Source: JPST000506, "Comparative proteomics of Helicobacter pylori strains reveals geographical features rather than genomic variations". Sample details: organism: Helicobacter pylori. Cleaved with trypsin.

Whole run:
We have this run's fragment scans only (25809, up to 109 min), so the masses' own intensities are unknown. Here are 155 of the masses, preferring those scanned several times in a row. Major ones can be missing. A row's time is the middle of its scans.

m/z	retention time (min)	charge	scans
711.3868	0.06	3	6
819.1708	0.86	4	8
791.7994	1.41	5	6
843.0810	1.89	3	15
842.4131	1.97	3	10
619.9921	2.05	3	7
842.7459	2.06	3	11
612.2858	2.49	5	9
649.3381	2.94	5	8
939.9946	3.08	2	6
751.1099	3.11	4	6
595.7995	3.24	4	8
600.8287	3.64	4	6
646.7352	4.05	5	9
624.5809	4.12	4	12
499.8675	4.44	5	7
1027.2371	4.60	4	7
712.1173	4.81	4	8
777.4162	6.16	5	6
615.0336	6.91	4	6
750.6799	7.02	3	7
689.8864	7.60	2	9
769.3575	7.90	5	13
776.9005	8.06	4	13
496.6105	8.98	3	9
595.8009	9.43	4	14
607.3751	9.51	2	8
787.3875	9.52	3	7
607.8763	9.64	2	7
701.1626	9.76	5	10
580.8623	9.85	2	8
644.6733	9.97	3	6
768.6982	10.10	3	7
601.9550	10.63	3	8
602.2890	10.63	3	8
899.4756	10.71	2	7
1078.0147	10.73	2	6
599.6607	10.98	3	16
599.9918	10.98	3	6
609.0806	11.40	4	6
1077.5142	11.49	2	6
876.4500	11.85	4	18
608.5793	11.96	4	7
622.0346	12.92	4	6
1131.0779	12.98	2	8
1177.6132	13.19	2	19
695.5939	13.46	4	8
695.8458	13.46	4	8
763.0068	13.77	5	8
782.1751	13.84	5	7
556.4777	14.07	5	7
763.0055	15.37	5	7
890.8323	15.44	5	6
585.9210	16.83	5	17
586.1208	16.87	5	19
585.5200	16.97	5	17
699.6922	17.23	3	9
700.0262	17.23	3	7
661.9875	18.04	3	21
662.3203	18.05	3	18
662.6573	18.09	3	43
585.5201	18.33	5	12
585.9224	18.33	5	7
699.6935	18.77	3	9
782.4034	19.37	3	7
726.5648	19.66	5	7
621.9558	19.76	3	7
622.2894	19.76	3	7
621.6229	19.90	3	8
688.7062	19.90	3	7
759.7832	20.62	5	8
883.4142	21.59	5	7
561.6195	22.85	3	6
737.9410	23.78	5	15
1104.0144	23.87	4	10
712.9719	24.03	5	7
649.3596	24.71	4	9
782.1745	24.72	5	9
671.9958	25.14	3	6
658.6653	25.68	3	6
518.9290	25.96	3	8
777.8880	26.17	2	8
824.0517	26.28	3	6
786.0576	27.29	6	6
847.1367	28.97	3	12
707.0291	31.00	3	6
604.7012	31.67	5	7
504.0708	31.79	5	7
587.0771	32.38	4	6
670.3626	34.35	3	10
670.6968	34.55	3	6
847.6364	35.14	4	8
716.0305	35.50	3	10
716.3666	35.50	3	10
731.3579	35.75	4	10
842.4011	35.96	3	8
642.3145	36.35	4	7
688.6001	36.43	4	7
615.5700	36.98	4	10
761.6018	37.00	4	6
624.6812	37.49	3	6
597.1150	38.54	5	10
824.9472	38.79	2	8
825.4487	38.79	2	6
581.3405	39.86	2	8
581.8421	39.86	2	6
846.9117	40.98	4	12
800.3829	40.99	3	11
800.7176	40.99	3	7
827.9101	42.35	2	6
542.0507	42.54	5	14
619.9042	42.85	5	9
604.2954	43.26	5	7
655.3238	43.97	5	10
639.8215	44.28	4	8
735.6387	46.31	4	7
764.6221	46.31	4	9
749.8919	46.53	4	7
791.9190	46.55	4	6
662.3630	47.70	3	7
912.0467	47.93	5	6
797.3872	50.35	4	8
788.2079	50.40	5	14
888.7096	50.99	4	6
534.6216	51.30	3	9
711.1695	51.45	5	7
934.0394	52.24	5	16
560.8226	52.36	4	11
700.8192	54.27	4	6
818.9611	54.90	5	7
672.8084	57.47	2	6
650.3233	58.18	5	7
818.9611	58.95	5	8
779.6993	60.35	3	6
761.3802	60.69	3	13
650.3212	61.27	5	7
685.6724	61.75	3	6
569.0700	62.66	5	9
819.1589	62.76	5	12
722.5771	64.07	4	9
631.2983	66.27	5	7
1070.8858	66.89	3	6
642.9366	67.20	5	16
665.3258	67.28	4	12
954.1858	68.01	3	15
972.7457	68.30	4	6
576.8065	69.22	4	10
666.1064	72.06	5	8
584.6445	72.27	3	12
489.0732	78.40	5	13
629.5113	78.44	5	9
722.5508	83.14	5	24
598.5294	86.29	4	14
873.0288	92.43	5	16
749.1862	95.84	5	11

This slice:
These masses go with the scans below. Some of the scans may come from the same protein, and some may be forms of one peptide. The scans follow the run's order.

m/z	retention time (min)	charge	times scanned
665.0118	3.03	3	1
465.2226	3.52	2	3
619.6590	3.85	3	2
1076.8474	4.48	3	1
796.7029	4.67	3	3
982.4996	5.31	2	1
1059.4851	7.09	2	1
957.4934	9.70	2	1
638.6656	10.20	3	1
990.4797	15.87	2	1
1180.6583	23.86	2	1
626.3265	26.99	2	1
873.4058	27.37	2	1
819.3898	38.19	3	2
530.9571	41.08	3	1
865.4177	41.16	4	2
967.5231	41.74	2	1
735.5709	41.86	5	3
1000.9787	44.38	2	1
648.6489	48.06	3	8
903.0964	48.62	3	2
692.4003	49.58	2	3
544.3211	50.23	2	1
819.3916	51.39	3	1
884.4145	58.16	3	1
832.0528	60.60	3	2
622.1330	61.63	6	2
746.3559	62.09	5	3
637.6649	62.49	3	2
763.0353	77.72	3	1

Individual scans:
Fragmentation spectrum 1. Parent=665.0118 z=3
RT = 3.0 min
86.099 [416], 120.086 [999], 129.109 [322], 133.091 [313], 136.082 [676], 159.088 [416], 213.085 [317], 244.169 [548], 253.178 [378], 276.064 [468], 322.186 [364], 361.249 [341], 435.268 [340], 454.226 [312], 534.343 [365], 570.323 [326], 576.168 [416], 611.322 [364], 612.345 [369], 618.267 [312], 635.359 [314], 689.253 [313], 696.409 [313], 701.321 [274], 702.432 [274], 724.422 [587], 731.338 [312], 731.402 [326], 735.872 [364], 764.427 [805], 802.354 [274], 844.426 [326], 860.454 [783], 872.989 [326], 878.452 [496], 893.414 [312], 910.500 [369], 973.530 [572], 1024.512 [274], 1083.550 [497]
Identified fragments: none
Shortlist: none found

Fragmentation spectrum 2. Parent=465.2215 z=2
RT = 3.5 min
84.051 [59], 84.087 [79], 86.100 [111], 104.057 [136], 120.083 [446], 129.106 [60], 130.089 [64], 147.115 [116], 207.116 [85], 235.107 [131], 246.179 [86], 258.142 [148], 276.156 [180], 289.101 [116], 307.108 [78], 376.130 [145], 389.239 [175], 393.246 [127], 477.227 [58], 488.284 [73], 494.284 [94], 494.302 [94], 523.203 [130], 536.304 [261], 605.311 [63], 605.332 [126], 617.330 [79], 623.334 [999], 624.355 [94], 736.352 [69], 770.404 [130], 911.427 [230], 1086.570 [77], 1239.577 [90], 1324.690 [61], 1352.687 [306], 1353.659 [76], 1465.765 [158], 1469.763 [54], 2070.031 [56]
Identified fragments: none
Shortlist: unassigned

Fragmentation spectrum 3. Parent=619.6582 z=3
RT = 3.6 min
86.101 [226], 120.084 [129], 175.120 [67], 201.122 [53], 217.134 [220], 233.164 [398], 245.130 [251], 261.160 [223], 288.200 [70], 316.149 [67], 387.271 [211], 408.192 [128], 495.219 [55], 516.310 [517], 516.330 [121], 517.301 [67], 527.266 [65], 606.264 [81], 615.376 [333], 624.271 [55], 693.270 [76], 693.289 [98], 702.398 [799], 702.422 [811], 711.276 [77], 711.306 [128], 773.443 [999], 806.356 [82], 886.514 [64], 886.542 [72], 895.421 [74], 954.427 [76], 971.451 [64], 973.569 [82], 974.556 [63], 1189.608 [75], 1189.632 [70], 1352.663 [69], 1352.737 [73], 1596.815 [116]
Identified fragments: 175.120 -> y(1) | 201.122 -> int. SL | 217.134 -> int. FP-CO | 233.164 -> a(2) | 245.130 -> int. FP | 261.160 -> b(2) | 288.200 -> y(2) | 316.149 -> int. SVE | 387.271 -> y(3) | 408.192 -> int. PFY | 495.219 -> int. PFYS | 516.310 -> y(4) | 615.376 -> y(5) | 702.422 -> y(6) | 773.443 -> y(7) | 886.542 -> y(8) | 971.451 -> b(8) | 973.569 -> y(9) | 1189.632 -> y(11) | 1596.815 -> y(14)
Shortlist:
- IFPFYSESLASVEVLR - 99%
Protein: Large ribosomal subunit protein bL19 (rplS, P56044)

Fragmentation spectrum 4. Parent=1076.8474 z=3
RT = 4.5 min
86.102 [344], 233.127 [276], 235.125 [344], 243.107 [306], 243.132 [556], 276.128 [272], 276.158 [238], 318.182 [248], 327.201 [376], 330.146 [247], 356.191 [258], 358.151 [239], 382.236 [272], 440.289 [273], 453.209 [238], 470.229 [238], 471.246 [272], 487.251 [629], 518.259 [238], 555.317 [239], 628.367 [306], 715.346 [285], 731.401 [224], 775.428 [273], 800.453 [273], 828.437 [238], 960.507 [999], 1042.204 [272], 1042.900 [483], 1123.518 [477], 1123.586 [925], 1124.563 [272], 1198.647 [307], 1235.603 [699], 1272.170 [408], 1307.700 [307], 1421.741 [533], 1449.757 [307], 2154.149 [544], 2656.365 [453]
Identified fragments: 235.125 -> y(4)-H2O²⁺ | 243.132 -> b(2) | 276.158 -> y(2) | 470.229 -> y(4)-NH3 | 487.251 -> y(4) | 518.259 -> b(5) | 715.346 -> y(6)
Shortlist:
- LEAFGLEPYLGFLHPHLTSDFENNPNEK - 60%
- something unlisted - 40%
Protein: a variant or close relative of GTPase Obg (obg, Q9ZMD3), if the peptide is right

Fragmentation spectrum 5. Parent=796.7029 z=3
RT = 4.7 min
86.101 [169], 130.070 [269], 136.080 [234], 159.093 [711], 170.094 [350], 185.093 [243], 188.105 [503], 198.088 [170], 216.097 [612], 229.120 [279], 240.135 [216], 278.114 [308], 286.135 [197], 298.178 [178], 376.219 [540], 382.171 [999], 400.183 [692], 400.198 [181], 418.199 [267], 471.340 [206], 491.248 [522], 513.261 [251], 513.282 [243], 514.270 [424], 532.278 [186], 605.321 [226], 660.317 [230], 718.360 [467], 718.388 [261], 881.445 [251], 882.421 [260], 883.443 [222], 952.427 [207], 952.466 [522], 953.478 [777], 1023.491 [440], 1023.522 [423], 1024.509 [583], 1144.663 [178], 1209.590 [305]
Identified fragments: 159.093 -> imm W | 188.105 -> a(2) | 198.088 -> b(2)-H2O | 216.097 -> b(2) | 229.120 -> int. LD | 278.114 -> int. YN | 376.219 -> y(3) | 400.183 -> b(4)-H2O | 418.199 -> b(4) | 491.248 -> y(4) | 513.261 -> b(5)-H2O | 718.360 -> y(6) | 881.445 -> y(7) | 952.466 -> y(8) | 1023.522 -> y(9) | 1209.590 -> y(10)
Shortlist:
- (cam)-SATTLFGSGWNWAAYNLDTQK - 35%
- something unlisted - 65%
Protein: Superoxide dismutase [Fe] (sodB, Q9ZKE6), if the peptide is right

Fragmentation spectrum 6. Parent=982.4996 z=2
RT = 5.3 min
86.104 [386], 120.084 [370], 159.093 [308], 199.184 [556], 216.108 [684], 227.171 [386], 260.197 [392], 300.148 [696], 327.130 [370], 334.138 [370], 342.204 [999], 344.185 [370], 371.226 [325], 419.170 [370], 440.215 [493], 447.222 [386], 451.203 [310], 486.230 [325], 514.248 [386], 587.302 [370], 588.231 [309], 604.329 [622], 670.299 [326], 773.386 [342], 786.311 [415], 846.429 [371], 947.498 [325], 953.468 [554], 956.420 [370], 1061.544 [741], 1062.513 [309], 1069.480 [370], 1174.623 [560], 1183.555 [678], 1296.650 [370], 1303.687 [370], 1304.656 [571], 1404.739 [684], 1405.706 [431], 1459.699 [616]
Identified fragments: 260.197 -> y(2) | 334.138 -> int. DAF | 342.204 -> b(3) | 371.226 -> y(3)-H2O | 447.222 -> int. LDAF | 587.302 -> y(5)-NH3 | 604.329 -> y(5) | 947.498 -> y(8) | 1061.544 -> y(9) | 1174.623 -> y(10) | 1303.687 -> y(11) | 1404.739 -> y(12)
Shortlist:
- ILDAFTELNTELNTELK - 99%
Protein: Putative type I restriction-modification system specificity subunit S (hsdS4/5, D2KHV5)

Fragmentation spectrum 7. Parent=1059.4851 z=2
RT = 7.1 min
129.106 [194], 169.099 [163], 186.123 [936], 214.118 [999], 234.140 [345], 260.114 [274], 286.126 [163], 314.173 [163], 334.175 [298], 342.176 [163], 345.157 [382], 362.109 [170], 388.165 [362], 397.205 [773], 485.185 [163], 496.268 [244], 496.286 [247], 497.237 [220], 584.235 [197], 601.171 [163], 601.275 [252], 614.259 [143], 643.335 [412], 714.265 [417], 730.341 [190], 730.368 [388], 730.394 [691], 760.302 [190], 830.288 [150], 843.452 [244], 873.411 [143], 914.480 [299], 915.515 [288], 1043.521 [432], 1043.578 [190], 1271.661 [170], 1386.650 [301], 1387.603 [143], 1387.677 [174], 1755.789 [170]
Identified fragments: 186.123 -> a(2) | 214.118 -> b(2) | 234.140 -> y(2) | 334.175 -> int. SFV | 345.157 -> b(3) | 388.165 -> int. MQQ | 397.205 -> y(3) | 496.268 -> y(4) | 497.237 -> int. SFVY | 584.235 -> b(5)-NH3 | 601.275 -> b(5) | 643.335 -> y(5) | 730.368 -> y(6) | 843.452 -> y(7) | 914.480 -> y(8) | 1043.521 -> y(9) | 1271.661 -> y(11) | 1386.650 -> y(12) | 1755.789 -> y(15)-H2O
Shortlist:
- NVMQQMDDIEALSFVYSK - 99%
Protein: Transcription termination factor Rho (rho, P56466)

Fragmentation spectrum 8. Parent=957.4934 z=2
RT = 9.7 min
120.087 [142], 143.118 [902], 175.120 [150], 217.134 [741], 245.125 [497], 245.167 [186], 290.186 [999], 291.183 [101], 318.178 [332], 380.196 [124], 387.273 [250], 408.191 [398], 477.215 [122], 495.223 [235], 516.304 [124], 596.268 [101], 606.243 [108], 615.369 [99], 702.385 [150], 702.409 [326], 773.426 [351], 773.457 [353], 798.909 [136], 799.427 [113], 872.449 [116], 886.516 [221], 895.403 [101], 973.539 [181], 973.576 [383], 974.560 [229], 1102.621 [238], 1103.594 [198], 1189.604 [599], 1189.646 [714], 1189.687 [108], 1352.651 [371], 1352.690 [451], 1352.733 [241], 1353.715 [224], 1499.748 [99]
Relative to scan 3, this peptide measures about 57.02 Da heavier. The peaks in common include scan 3's y(1), y(3), y(6), y(7), y(9) and y(11). Moved by the same mass: scan 3's b(2) to 318.178.
Identified fragments: 143.118 -> a(1) | 175.120 -> y(1) | 290.186 -> a(2) | 318.178 -> b(2) | 387.273 -> y(3) | 408.191 -> int. PFY | 495.223 -> int. PFYS | 702.409 -> y(6) | 773.457 -> y(7) | 798.909 -> y(14)²⁺ | 872.449 -> y(15)²⁺ | 973.576 -> y(9) | 1102.621 -> y(10) | 1189.646 -> y(11) | 1352.690 -> y(12) | 1499.748 -> y(13)
Shortlist:
- (cam)-IFPFYSESLASVEVLR - 80%
- something unlisted - 20%
Protein: Large ribosomal subunit protein bL19 (rplS, P56044), if the peptide is right

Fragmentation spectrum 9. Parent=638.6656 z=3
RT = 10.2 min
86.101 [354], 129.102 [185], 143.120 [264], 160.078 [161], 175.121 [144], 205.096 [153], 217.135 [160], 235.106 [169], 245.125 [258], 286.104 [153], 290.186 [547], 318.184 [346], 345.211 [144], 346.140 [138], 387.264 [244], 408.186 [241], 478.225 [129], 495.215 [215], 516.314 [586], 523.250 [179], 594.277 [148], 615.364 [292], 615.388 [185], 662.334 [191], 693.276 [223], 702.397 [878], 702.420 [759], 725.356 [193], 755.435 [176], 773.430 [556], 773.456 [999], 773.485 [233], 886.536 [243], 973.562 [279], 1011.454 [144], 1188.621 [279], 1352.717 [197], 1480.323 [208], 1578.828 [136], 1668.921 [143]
Against scan 3, this peptide measures about 57.02 Da heavier. The peaks in common include that scan's y(1), y(3), y(4), y(5), y(6), y(7), y(8) and y(9). Shifted by that mass: that scan's b(2) to 318.184.
Identified fragments: 143.120 -> a(1) | 175.121 -> y(1) | 290.186 -> a(2) | 318.184 -> b(2) | 387.264 -> y(3) | 516.314 -> y(4) | 615.388 -> y(5) | 702.420 -> y(6) | 725.356 -> b(5) | 755.435 -> y(7)-H2O | 773.456 -> y(7) | 886.536 -> y(8) | 973.562 -> y(9) | 1352.717 -> y(12) | 1578.828 -> y(14)-H2O
Shortlist:
- (cam)-IFPFYSESLASVEVLR - 65%
- something unlisted - 35%
Protein: Large ribosomal subunit protein bL19 (rplS, P56044), if the peptide is right

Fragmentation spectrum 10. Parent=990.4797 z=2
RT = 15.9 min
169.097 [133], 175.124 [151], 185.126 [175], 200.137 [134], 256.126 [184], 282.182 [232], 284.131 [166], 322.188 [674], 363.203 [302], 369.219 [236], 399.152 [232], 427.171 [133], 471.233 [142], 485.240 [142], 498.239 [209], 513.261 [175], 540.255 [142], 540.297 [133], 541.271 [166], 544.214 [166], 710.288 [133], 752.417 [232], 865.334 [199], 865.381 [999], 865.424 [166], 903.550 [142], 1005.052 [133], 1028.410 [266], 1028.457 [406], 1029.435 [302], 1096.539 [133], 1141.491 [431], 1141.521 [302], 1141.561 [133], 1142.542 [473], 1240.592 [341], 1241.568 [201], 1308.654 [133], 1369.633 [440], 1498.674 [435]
Identified fragments: 256.126 -> int. SPA | 322.188 -> y(2) | 865.381 -> y(7) | 1028.457 -> y(8) | 1141.521 -> y(9) | 1240.592 -> y(10) | 1369.633 -> y(11) | 1498.674 -> y(12)
Shortlist:
- LSPAIEEVLYPAMEDFR - 99%
Protein: Holliday junction branch migration complex subunit RuvB (ruvB, O25699)

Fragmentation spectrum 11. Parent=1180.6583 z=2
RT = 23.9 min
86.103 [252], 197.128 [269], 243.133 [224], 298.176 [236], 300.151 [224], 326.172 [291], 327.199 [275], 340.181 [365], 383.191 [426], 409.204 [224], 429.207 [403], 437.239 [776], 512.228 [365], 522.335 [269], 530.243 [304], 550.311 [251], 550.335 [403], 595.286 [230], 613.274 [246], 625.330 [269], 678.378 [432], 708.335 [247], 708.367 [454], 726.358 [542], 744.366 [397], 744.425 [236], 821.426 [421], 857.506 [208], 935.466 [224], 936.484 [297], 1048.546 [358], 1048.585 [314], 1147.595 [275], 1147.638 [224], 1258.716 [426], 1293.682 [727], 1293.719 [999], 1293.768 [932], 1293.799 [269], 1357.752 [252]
Identified fragments: 300.151 -> b(3) | 340.181 -> int. PLE | 512.228 -> b(5)-H2O | 530.243 -> b(5) | 625.330 -> b(6)-H2O | 678.378 -> int. PPLEIQ | 726.358 -> b(7)-H2O | 744.366 -> b(7) | 744.425 -> y(6) | 857.506 -> y(7) | 936.484 -> b(9)-H2O | 1293.719 -> y(11)
Shortlist:
- ADIETLTIPIPPLEIQQEIVK - 90%
Protein: Putative type I restriction-modification system specificity subunit S (hsdS4/5, D2KHV5)

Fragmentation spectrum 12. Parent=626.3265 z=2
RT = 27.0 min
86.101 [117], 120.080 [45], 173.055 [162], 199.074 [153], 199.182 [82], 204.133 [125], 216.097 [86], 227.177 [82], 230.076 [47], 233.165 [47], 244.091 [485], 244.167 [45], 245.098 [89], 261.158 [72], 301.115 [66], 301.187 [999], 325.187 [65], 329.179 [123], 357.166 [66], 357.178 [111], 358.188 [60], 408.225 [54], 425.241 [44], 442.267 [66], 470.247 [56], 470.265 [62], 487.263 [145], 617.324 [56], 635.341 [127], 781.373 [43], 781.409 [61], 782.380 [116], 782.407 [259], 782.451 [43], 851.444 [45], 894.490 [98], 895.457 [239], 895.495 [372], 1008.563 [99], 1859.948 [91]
Identified fragments: 173.055 -> b(2) | 617.324 -> prec-H2O²⁺ | 781.409 -> y(7) | 894.490 -> y(8)
Shortlist:
- DGKGLAYAESIK - 65%
- something unlisted - 35%
Protein: Initiator RepB protein (BB468_07880, A0AB36S1G6), if the peptide is right

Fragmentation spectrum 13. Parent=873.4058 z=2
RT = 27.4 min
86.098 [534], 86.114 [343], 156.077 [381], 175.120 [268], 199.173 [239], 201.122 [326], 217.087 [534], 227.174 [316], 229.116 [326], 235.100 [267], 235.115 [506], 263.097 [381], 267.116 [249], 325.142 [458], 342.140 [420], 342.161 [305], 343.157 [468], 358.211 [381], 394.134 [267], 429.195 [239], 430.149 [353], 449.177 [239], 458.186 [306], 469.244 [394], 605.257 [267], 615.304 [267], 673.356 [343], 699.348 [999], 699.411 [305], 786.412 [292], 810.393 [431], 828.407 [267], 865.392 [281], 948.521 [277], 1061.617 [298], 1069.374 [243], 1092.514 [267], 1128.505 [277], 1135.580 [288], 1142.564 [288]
Identified fragments: 86.098 -> imm L/I | 156.077 -> y(1) | 263.097 -> b(2) | 342.161 -> y(2) | 358.211 -> int. PFL | 429.195 -> int. DAEI | 458.186 -> int. DLND | 605.257 -> b(5) | 699.348 -> y(5) | 810.393 -> y(6)-H2O | 828.407 -> y(6)
Shortlist:
- FDLNDAEIEPFLWH - 70%
- something unlisted - 30%
Protein: a variant or close relative of ABC transporter substrate-binding protein (HG562_07875, A0AAE7TS00), if the peptide is right

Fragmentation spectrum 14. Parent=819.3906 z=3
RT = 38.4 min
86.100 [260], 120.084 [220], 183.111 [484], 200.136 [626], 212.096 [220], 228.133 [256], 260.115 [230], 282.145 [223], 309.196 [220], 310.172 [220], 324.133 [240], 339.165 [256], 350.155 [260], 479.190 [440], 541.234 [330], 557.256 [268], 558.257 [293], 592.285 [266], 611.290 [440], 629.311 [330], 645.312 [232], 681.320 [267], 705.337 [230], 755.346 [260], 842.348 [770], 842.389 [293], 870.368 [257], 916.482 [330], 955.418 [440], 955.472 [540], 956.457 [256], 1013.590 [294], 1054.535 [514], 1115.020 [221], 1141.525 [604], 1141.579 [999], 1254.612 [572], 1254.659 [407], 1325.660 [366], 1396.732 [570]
Identified fragments: 200.136 -> a(2) | 228.133 -> b(2) | 309.196 -> b(3)-H2O | 310.172 -> b(3)-NH3 | 324.133 -> int. EH(cam) | 350.155 -> y(2) | 541.234 -> b(5)-NH3 | 592.285 -> y(4) | 611.290 -> b(6)-H2O | 629.311 -> b(6) | 755.346 -> y(5) | 842.389 -> y(6) | 870.368 -> b(9)-H2O | 955.472 -> y(7) | 1054.535 -> y(8) | 1115.020 -> y(21)²⁺ | 1141.579 -> y(9) | 1254.659 -> y(10) | 1325.660 -> y(11) | 1396.732 -> y(12)
Shortlist:
- QVVC(cam)AASDGATAALSVISYLEH(cam)H - 40%
- QVVC(cam)AASDGATAALSVISYLEHH(cam) - 30%
- something unlisted - 30%
Localization is not certain.
Protein: Thioredoxin reductase (trxB, P56431), if the peptide is right

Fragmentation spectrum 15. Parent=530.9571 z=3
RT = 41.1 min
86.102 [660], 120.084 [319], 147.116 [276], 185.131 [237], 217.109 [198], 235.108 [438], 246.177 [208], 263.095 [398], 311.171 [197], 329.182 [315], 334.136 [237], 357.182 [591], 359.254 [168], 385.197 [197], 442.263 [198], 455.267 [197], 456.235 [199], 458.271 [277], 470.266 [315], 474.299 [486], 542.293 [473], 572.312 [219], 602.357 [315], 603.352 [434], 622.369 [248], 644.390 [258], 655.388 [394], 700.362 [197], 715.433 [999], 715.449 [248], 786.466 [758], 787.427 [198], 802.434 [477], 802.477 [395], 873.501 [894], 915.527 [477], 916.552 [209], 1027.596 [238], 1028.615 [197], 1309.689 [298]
Identified fragments: 120.084 -> imm F | 147.116 -> y(1) | 235.108 -> a(2) | 246.177 -> y(2) | 334.136 -> b(3) | 474.299 -> y(4) | 602.357 -> y(5) | 700.362 -> b(7)-H2O | 715.433 -> y(6) | 786.466 -> y(7) | 873.501 -> y(8)
Shortlist:
- FDAIGLTSALQDLVK - 99%
Protein: LTA synthase family protein (C2842_03005, A0AAC8N0C4)

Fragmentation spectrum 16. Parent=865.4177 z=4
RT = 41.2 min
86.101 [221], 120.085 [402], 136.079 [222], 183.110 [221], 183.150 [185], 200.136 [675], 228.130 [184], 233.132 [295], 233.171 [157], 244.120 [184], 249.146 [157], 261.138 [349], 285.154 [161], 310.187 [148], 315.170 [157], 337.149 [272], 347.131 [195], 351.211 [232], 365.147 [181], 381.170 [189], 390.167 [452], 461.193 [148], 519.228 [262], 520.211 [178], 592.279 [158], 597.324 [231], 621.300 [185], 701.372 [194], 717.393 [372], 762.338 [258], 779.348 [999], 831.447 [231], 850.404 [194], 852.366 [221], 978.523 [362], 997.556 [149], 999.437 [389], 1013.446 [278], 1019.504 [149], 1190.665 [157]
Identified fragments: 200.136 -> a(2) | 228.130 -> b(2) | 315.170 -> b(3) | 365.147 -> int. SGGY | 381.170 -> y(6)-H2O²⁺ | 390.167 -> int. PYE | 592.279 -> b(6) | 762.338 -> y(6)-NH3 | 779.348 -> y(6) | 850.404 -> y(7) | 1013.446 -> y(8)
Shortlist:
- (cam)-GISGGYLPLSALLTHNEIYNQFYAPYEENK - 35%
- something unlisted - 65%
Protein: Adenosylmethionine-8-amino-7-oxononanoate aminotransferase (bioA, Q9ZKM5), if the peptide is right

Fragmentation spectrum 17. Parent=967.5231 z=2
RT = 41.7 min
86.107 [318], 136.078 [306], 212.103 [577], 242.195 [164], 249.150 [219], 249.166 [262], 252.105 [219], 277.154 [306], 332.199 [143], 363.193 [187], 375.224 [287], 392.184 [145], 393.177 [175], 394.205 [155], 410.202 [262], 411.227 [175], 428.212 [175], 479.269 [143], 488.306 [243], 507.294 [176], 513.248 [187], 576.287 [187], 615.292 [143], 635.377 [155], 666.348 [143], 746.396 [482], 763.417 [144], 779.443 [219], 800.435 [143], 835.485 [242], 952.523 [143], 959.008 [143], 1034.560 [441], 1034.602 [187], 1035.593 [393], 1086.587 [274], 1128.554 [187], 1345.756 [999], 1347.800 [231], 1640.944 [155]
Identified fragments: 136.078 -> imm Y | 277.154 -> b(2) | 375.224 -> y(3) | 410.202 -> int. TPNP | 488.306 -> y(4) | 635.377 -> y(5) | 746.396 -> y(6)-NH3 | 959.008 -> prec-NH3²⁺ | 1034.602 -> y(9) | 1345.756 -> y(12)
Shortlist:
- LYTPNPTLSLAQFLDLK - 90%
Protein: Chromosomal replication initiator protein DnaA (dnaA, O26057)

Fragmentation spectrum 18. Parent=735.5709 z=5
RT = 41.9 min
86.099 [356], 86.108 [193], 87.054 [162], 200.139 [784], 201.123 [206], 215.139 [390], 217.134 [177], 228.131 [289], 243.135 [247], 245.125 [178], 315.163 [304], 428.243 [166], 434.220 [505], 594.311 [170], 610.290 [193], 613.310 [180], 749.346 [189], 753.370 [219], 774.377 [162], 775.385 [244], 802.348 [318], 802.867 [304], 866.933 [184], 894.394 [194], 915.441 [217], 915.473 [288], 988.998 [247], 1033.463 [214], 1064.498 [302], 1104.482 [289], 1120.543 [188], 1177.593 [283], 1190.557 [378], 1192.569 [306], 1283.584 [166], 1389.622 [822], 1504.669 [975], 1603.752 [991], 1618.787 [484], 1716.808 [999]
Identified fragments: 86.099 -> imm L/I | 87.054 -> imm N | 201.123 -> int. VT | 215.139 -> a(2) | 243.135 -> b(2) | 434.220 -> y(3) | 594.311 -> b(6)-H2O | 749.346 -> y(6) | 753.370 -> b(14)²⁺ | 915.441 -> y(15)²⁺ | 1104.482 -> y(9) | 1389.622 -> y(11) | 1504.669 -> y(12) | 1603.752 -> y(13) | 1618.787 -> b(15) | 1716.808 -> y(14)
Shortlist:
- ELAQGITSNHPEVELIILLVDERPEEVTDMQR - 90%
Protein: Transcription termination factor Rho (rho, P56466)

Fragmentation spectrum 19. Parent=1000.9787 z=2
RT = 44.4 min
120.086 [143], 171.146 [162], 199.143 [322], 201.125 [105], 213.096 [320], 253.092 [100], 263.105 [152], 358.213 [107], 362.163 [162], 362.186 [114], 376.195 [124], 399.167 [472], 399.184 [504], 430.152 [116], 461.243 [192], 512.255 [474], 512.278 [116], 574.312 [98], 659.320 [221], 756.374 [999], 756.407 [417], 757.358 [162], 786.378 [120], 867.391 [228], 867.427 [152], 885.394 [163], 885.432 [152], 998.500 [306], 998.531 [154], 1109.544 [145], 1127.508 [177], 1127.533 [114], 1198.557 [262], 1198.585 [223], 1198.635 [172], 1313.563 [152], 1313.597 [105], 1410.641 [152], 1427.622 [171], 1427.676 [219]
Identified fragments: 171.146 -> a(2) | 199.143 -> b(2) | 213.096 -> y(1) | 399.184 -> y(2) | 430.152 -> int. NDAE | 461.243 -> b(4) | 512.255 -> y(3) | 574.312 -> b(5) | 659.320 -> y(4) | 756.374 -> y(5) | 786.378 -> b(7)-NH3 | 867.427 -> y(6)-H2O | 885.432 -> y(6) | 998.500 -> y(7) | 1109.544 -> y(8)-H2O | 1127.533 -> y(8) | 1198.585 -> y(9) | 1313.597 -> y(10) | 1410.641 -> y(11)-NH3 | 1427.676 -> y(11)
Shortlist:
- VVFDLNDAEIEPFLWH(cam) - 90%
Protein: a variant or close relative of ABC transporter substrate-binding protein (HG562_07875, A0AAE7TS00)

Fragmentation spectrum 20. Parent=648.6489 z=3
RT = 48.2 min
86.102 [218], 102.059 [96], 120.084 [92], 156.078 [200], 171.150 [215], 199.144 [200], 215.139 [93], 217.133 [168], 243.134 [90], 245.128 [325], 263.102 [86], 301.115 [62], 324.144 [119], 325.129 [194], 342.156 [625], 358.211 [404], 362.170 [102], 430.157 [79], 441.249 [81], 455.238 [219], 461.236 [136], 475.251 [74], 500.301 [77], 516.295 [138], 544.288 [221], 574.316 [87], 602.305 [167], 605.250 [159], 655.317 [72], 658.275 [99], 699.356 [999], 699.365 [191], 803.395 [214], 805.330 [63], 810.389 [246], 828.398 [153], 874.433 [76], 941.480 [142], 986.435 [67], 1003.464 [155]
Relative to scan 19, the neutral mass is about 57.02 Da lighter. Shared peaks include scan 19's b(2), b(4) and b(5). Shifted by that mass: that scan's y(1) to 156.078, y(3) to 455.238, y(4) to 602.305, y(5) to 699.365, y(6) to 828.398.
Identified fragments: 156.078 -> y(1) | 171.150 -> a(2) | 199.144 -> b(2) | 215.139 -> int. EI-CO | 217.133 -> int. PF-CO | 243.134 -> int. EI | 245.128 -> int. PF | 263.102 -> int. FD | 301.115 -> int. NDA | 324.144 -> y(2)-H2O | 342.156 -> y(2) | 358.211 -> int. PFL | 362.170 -> int. VFD | 430.157 -> int. NDAE | 455.238 -> y(3) | 461.236 -> b(4) | 475.251 -> int. VFDL | 544.288 -> int. PFLW | 574.316 -> b(5) | 602.305 -> y(4) | 699.365 -> y(5) | 803.395 -> b(7) | 810.389 -> y(6)-H2O | 828.398 -> y(6) | 874.433 -> b(8) | 941.480 -> y(7) | 986.435 -> b(9)-NH3 | 1003.464 -> b(9)
Shortlist:
- VVFDLNDAEIEPFLWH - 99%
Protein: a variant or close relative of ABC transporter substrate-binding protein (HG562_07875, A0AAE7TS00)

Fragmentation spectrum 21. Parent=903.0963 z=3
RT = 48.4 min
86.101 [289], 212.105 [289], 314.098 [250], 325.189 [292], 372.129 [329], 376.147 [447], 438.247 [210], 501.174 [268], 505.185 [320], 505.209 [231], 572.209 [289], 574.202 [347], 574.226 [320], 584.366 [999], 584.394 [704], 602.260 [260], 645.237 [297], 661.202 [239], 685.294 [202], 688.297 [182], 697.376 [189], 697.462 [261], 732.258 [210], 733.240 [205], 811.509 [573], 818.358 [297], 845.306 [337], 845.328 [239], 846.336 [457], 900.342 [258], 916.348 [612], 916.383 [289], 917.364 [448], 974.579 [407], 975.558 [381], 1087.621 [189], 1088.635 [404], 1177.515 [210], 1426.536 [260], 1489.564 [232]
Identified fragments: 325.189 -> int. NLP | 372.129 -> b(3) | 376.147 -> int. PYD | 501.174 -> int. PNC(cam)E | 572.209 -> int. PNC(cam)EA | 584.366 -> y(5) | 661.202 -> b(5) | 685.294 -> int. PNC(cam)EAI | 697.462 -> y(6) | 732.258 -> b(6) | 811.509 -> y(7) | 845.328 -> b(7) | 916.348 -> b(8) | 974.579 -> y(8) | 1489.564 -> b(13)-H2O
Shortlist:
- C(cam)PNC(cam)EAIAPYDESLLYNLPNLLK - 90%
Protein: Lipid A 1-phosphoethanolamine transferase (eptA, A0A238GT93)

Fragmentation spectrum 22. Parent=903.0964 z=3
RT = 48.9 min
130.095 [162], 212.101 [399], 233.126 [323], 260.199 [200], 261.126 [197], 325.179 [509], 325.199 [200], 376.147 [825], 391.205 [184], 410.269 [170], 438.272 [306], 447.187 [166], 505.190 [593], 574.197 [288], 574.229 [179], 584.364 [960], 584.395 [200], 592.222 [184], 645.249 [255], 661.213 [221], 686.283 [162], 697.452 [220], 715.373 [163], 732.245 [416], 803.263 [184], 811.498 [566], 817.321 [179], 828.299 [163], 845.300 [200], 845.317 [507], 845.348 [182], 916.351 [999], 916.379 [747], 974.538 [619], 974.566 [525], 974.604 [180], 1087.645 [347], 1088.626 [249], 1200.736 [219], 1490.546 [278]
The same precursor as scan 21. Shared peaks include scan 21's b(5), b(6), b(7), y(6), y(7) and y(8).
Identified fragments: 260.199 -> y(2) | 438.272 -> int. LPNL | 447.187 -> int. APYD | 505.190 -> int. PYDE | 592.222 -> int. PYDES | 661.213 -> b(5) | 697.452 -> y(6) | 732.245 -> b(6) | 811.498 -> y(7) | 828.299 -> b(7)-NH3 | 845.317 -> b(7) | 916.379 -> b(8) | 974.566 -> y(8) | 1087.645 -> y(9) | 1200.736 -> y(10) | 1490.546 -> b(13)-NH3
Shortlist:
- C(cam)PNC(cam)EAIAPYDESLLYNLPNLLK - 90%
Protein: Lipid A 1-phosphoethanolamine transferase (eptA, A0A238GT93)

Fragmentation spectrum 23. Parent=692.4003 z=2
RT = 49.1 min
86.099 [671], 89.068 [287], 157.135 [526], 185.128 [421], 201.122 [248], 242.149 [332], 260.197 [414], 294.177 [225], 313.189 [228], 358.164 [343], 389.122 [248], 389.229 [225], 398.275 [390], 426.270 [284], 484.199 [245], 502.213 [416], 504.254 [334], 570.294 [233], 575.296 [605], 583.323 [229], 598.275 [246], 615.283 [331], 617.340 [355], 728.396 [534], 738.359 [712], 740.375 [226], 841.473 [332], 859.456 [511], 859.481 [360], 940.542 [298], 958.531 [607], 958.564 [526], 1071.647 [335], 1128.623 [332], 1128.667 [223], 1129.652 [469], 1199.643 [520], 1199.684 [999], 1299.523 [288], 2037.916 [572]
Identified fragments: 86.099 -> imm L/I | 157.135 -> a(2) | 185.128 -> b(2) | 242.149 -> int. IAG | 260.197 -> y(2) | 313.189 -> b(4) | 398.275 -> a(5) | 426.270 -> b(5) | 617.340 -> y(5) | 841.473 -> y(7)-H2O | 859.481 -> y(7) | 940.542 -> y(8)-H2O | 958.531 -> y(8) | 1071.647 -> y(9) | 1128.667 -> y(10) | 1199.684 -> y(11)
Shortlist:
- AIAGLVEILDELK - 99%
Protein: a variant or close relative of Adenosylmethionine-8-amino-7-oxononanoate aminotransferase (bioA, Q9ZKM5)

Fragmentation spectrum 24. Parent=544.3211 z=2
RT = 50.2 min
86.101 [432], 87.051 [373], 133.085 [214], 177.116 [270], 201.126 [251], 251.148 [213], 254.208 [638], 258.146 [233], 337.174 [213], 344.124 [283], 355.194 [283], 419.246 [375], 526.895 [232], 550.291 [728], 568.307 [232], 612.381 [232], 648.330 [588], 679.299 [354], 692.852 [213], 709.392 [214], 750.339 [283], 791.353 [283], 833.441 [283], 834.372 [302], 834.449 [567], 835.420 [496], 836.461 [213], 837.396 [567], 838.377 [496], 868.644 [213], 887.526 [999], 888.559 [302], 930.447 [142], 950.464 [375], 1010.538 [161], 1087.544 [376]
Identified fragments: none
Shortlist: none found

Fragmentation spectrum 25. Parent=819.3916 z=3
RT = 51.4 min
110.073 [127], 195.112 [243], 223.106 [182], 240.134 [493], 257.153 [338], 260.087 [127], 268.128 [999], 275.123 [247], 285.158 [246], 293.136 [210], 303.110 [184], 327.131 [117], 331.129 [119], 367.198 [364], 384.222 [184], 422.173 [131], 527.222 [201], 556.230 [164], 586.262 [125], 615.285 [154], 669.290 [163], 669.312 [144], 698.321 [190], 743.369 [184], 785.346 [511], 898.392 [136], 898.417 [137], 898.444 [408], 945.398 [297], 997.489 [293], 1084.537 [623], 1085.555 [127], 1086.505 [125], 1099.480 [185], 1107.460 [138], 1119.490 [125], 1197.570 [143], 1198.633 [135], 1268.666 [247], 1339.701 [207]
Identified fragments: 110.073 -> imm H | 260.087 -> int. SDG | 268.128 -> b(2)-NH3 | 275.123 -> y(2)-H2O | 285.158 -> b(2) | 293.136 -> y(2) | 303.110 -> int. C(cam)AA | 367.198 -> b(3)-NH3 | 384.222 -> b(3) | 422.173 -> y(3) | 527.222 -> b(4)-NH3 | 615.285 -> b(5) | 669.312 -> b(6)-NH3 | 698.321 -> y(5) | 785.346 -> y(6) | 898.444 -> y(7) | 945.398 -> b(9) | 997.489 -> y(8) | 1084.537 -> y(9) | 1086.505 -> y(21)²⁺ | 1099.480 -> b(11)-H2O | 1268.666 -> y(11) | 1339.701 -> y(12)
Shortlist:
- (cam)-QVVC(cam)AASDGATAALSVISYLEHH - 65%
- something unlisted - 35%
Protein: Thioredoxin reductase (trxB, P56431), if the peptide is right

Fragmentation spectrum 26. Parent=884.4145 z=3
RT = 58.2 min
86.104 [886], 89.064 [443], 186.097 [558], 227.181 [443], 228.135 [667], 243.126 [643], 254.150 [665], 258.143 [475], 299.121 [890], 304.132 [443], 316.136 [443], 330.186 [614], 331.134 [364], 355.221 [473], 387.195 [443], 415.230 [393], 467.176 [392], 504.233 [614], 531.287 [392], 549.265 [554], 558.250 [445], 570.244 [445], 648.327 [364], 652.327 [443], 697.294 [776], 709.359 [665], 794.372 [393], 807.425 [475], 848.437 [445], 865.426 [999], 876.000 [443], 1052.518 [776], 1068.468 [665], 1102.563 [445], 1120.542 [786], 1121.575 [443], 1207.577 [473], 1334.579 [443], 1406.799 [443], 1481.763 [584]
Identified fragments: none
Shortlist: no confident match

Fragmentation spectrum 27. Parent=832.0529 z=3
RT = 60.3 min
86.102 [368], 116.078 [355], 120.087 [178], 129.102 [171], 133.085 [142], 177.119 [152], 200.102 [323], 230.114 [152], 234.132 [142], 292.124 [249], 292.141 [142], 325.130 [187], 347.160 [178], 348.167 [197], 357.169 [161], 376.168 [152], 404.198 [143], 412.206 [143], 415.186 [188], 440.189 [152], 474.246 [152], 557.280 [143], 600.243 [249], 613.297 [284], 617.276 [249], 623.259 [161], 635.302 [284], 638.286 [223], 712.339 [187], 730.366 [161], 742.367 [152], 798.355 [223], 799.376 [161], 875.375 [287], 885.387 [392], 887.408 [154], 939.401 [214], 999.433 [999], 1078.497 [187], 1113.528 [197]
Identified fragments: none
Shortlist: no confident match

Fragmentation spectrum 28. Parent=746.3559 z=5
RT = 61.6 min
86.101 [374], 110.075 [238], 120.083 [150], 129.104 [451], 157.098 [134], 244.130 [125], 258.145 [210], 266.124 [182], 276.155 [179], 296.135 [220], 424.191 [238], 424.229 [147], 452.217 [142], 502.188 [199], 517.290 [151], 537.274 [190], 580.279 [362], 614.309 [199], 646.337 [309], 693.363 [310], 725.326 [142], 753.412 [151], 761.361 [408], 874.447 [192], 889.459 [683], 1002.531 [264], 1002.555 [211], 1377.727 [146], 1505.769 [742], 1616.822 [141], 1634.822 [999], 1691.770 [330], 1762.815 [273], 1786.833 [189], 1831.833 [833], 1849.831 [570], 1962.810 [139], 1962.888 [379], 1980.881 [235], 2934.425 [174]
Identified fragments: 120.083 -> imm F | 129.104 -> a(2) | 157.098 -> b(2) | 244.130 -> b(3) | 258.145 -> y(2)-H2O | 266.124 -> int. HQ | 276.155 -> y(2) | 296.135 -> int. SAH | 424.191 -> int. SAHQ | 424.229 -> a(5) | 452.217 -> b(5) | 517.290 -> y(5) | 580.279 -> b(6) | 646.337 -> y(6) | 693.363 -> b(7) | 725.326 -> b(14)²⁺ | 761.361 -> y(7) | 874.447 -> y(16)²⁺ | 889.459 -> y(8) | 1002.555 -> y(9) | 1377.727 -> y(12) | 1505.769 -> y(14) | 1616.822 -> y(15)-H2O | 1634.822 -> y(15) | 1691.770 -> b(16) | 1762.815 -> b(17) | 1831.833 -> b(18)-H2O | 1849.831 -> b(18) | 1962.888 -> b(19)-H2O | 1980.881 -> b(19) | 2934.425 -> y(27)
Shortlist:
- GVSAHQITTGEAC(cam)HLEASMIEGAFDLLKDEGALEK - 99%
Protein: Hydrogenase/urease maturation factor HypB (hypB, Q9ZKU8)

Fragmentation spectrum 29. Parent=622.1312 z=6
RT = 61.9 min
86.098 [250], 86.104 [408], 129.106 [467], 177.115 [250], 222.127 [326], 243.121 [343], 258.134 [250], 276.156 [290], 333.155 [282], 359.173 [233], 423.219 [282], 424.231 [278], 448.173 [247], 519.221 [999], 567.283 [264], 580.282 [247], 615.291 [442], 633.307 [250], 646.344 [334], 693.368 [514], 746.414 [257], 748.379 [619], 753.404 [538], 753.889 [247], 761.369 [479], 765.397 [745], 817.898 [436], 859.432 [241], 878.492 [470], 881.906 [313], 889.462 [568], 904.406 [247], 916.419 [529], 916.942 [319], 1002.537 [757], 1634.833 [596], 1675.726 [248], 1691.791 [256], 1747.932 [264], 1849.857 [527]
The same neutral mass as scan 28, in a different charge state and at about the same time. The peaks in common include scan 28's b(16), b(18), y(2), y(6), y(7), y(8), y(9) and y(15).
Identified fragments: 86.098 -> imm L/I | 222.127 -> y(4)-NH3²⁺ | 276.156 -> y(2) | 580.282 -> b(6) | 646.344 -> y(6) | 693.368 -> b(7) | 753.404 -> y(14)²⁺ | 761.369 -> y(7) | 859.432 -> y(23)³⁺ | 881.906 -> b(17)²⁺ | 889.462 -> y(8) | 916.419 -> b(18)-H2O²⁺ | 1002.537 -> y(9) | 1634.833 -> y(15) | 1691.791 -> b(16) | 1747.932 -> y(16) | 1849.857 -> b(18)
Shortlist:
- GVSAHQITTGEAC(cam)HLEASMIEGAFDLLKDEGALEK - 90%
Protein: Hydrogenase/urease maturation factor HypB (hypB, Q9ZKU8)

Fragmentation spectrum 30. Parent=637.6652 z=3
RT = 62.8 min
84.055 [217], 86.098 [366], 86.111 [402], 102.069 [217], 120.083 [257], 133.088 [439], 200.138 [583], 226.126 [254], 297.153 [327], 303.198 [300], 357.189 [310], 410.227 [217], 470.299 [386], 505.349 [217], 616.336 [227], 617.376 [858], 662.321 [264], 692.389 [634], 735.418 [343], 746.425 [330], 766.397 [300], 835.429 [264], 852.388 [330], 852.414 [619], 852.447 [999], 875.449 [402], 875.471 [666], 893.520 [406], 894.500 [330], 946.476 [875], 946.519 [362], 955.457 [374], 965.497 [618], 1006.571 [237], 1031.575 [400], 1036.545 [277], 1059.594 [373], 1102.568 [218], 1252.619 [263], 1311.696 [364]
Identified fragments: 86.098 -> imm L/I | 120.083 -> imm F | 226.126 -> b(2)-H2O | 303.198 -> y(3) | 470.299 -> b(4) | 617.376 -> b(5) | 692.389 -> y(6) | 746.425 -> b(6) | 852.414 -> y(7) | 875.471 -> b(7) | 946.476 -> b(8) | 965.497 -> y(8) | 1031.575 -> a(9) | 1036.545 -> y(9) | 1059.594 -> b(9)
Shortlist:
- RSLLFEEALC(cam)EFLGVK - 99%
Protein: UDP-4-amino-4,6-dideoxy-N-acetyl-beta-L-altrosamine transaminase (pseC, O25130)

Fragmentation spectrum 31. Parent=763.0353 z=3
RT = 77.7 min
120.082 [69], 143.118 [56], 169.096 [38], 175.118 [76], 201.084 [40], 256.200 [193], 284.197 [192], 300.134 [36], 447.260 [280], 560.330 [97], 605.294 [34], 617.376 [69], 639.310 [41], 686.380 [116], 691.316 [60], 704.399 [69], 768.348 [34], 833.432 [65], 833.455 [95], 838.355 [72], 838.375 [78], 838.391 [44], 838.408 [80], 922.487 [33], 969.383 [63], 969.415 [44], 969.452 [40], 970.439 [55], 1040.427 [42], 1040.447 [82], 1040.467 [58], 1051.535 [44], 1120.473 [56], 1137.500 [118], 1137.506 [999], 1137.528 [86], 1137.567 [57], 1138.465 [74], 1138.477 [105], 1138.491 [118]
Identified fragments: 120.082 -> imm F | 143.118 -> a(1) | 169.096 -> int. PA | 175.118 -> y(1) | 256.200 -> a(2) | 284.197 -> b(2) | 447.260 -> b(3) | 617.376 -> b(5) | 686.380 -> b(6)-H2O | 691.316 -> y(5) | 704.399 -> b(6) | 833.455 -> b(7)-H2O | 838.391 -> y(6) | 922.487 -> b(8) | 969.415 -> y(7) | 1040.467 -> y(8) | 1051.535 -> b(9) | 1120.473 -> y(9)-NH3 | 1137.506 -> y(9)
Shortlist:
- (cam)-IIYLGSFAEVPAMFNTWDR - 70%
- something unlisted - 30%
Protein: ABC transporter substrate-binding protein (HG562_07875, A0AAE7TS00), if the peptide is right

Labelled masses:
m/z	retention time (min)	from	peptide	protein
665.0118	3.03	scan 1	unlabelled	-
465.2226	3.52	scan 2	unlabelled	-
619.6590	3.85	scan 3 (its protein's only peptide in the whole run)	IFPFYSESLASVEVLR	rplS (rests on one peptide)
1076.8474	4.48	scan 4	LEAFGLEPYLGFLHPHLTSDFENNPNEK (uncertain)	a variant or close relative of obg, if the peptide is right
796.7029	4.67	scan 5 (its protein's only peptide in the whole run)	(cam)-SATTLFGSGWNWAAYNLDTQK (only a guess)	sodB, if the peptide is right (rests on one peptide)
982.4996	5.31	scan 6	ILDAFTELNTELNTELK	hsdS4/5
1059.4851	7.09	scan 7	NVMQQMDDIEALSFVYSK	rho
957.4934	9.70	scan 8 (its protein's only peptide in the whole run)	(cam)-IFPFYSESLASVEVLR (uncertain)	rplS, if the peptide is right (rests on one peptide)
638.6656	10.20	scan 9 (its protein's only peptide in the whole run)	(cam)-IFPFYSESLASVEVLR (uncertain)	rplS, if the peptide is right (rests on one peptide)
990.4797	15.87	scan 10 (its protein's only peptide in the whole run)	LSPAIEEVLYPAMEDFR	ruvB (rests on one peptide)
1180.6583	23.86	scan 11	ADIETLTIPIPPLEIQQEIVK	hsdS4/5
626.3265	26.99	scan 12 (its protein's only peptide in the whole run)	DGKGLAYAESIK (uncertain)	Initiator RepB protein (A0AB36S1G6), if the peptide is right (rests on one peptide)
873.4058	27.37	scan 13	FDLNDAEIEPFLWH (uncertain)	a variant or close relative of ABC transporter substrate-binding protein (A0AAE7TS00), if the peptide is right
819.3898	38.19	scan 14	QVVC(cam)AASDGATAALSVISYLEH(cam)H (only a guess)	trxB, if the peptide is right
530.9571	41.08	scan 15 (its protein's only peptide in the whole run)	FDAIGLTSALQDLVK	LTA synthase family protein (A0AAC8N0C4) (rests on one peptide)
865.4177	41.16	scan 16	(cam)-GISGGYLPLSALLTHNEIYNQFYAPYEENK (only a guess)	bioA, if the peptide is right
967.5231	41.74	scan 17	LYTPNPTLSLAQFLDLK	dnaA
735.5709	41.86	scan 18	ELAQGITSNHPEVELIILLVDERPEEVTDMQR	rho
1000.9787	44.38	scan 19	VVFDLNDAEIEPFLWH(cam)	a variant or close relative of ABC transporter substrate-binding protein (A0AAE7TS00)
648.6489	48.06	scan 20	VVFDLNDAEIEPFLWH	a variant or close relative of ABC transporter substrate-binding protein (A0AAE7TS00)
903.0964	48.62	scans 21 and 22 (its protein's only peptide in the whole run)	C(cam)PNC(cam)EAIAPYDESLLYNLPNLLK	eptA (rests on one peptide)
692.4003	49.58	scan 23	AIAGLVEILDELK	a variant or close relative of bioA
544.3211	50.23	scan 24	unlabelled	-
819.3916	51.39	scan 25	(cam)-QVVC(cam)AASDGATAALSVISYLEHH (uncertain)	trxB, if the peptide is right
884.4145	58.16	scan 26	unlabelled	-
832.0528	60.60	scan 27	unlabelled	-
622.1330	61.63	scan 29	GVSAHQITTGEAC(cam)HLEASMIEGAFDLLKDEGALEK	hypB
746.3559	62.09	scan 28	GVSAHQITTGEAC(cam)HLEASMIEGAFDLLKDEGALEK	hypB
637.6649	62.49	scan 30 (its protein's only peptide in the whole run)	RSLLFEEALC(cam)EFLGVK	pseC (rests on one peptide)
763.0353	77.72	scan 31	(cam)-IIYLGSFAEVPAMFNTWDR (uncertain)	ABC transporter substrate-binding protein (A0AAE7TS00), if the peptide is right

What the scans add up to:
- Scans 6 and 11: 2 peptides of Putative type I restriction-modification system specificity subunit S (hsdS4/5, D2KHV5). These scans cover residues 152-168 and 339-359 of its 408 residues.
- Scans 7 and 18: 2 peptides of Transcription termination factor Rho (rho, P56466). These scans cover residues 209-240 and 404-421 of its 438 residues.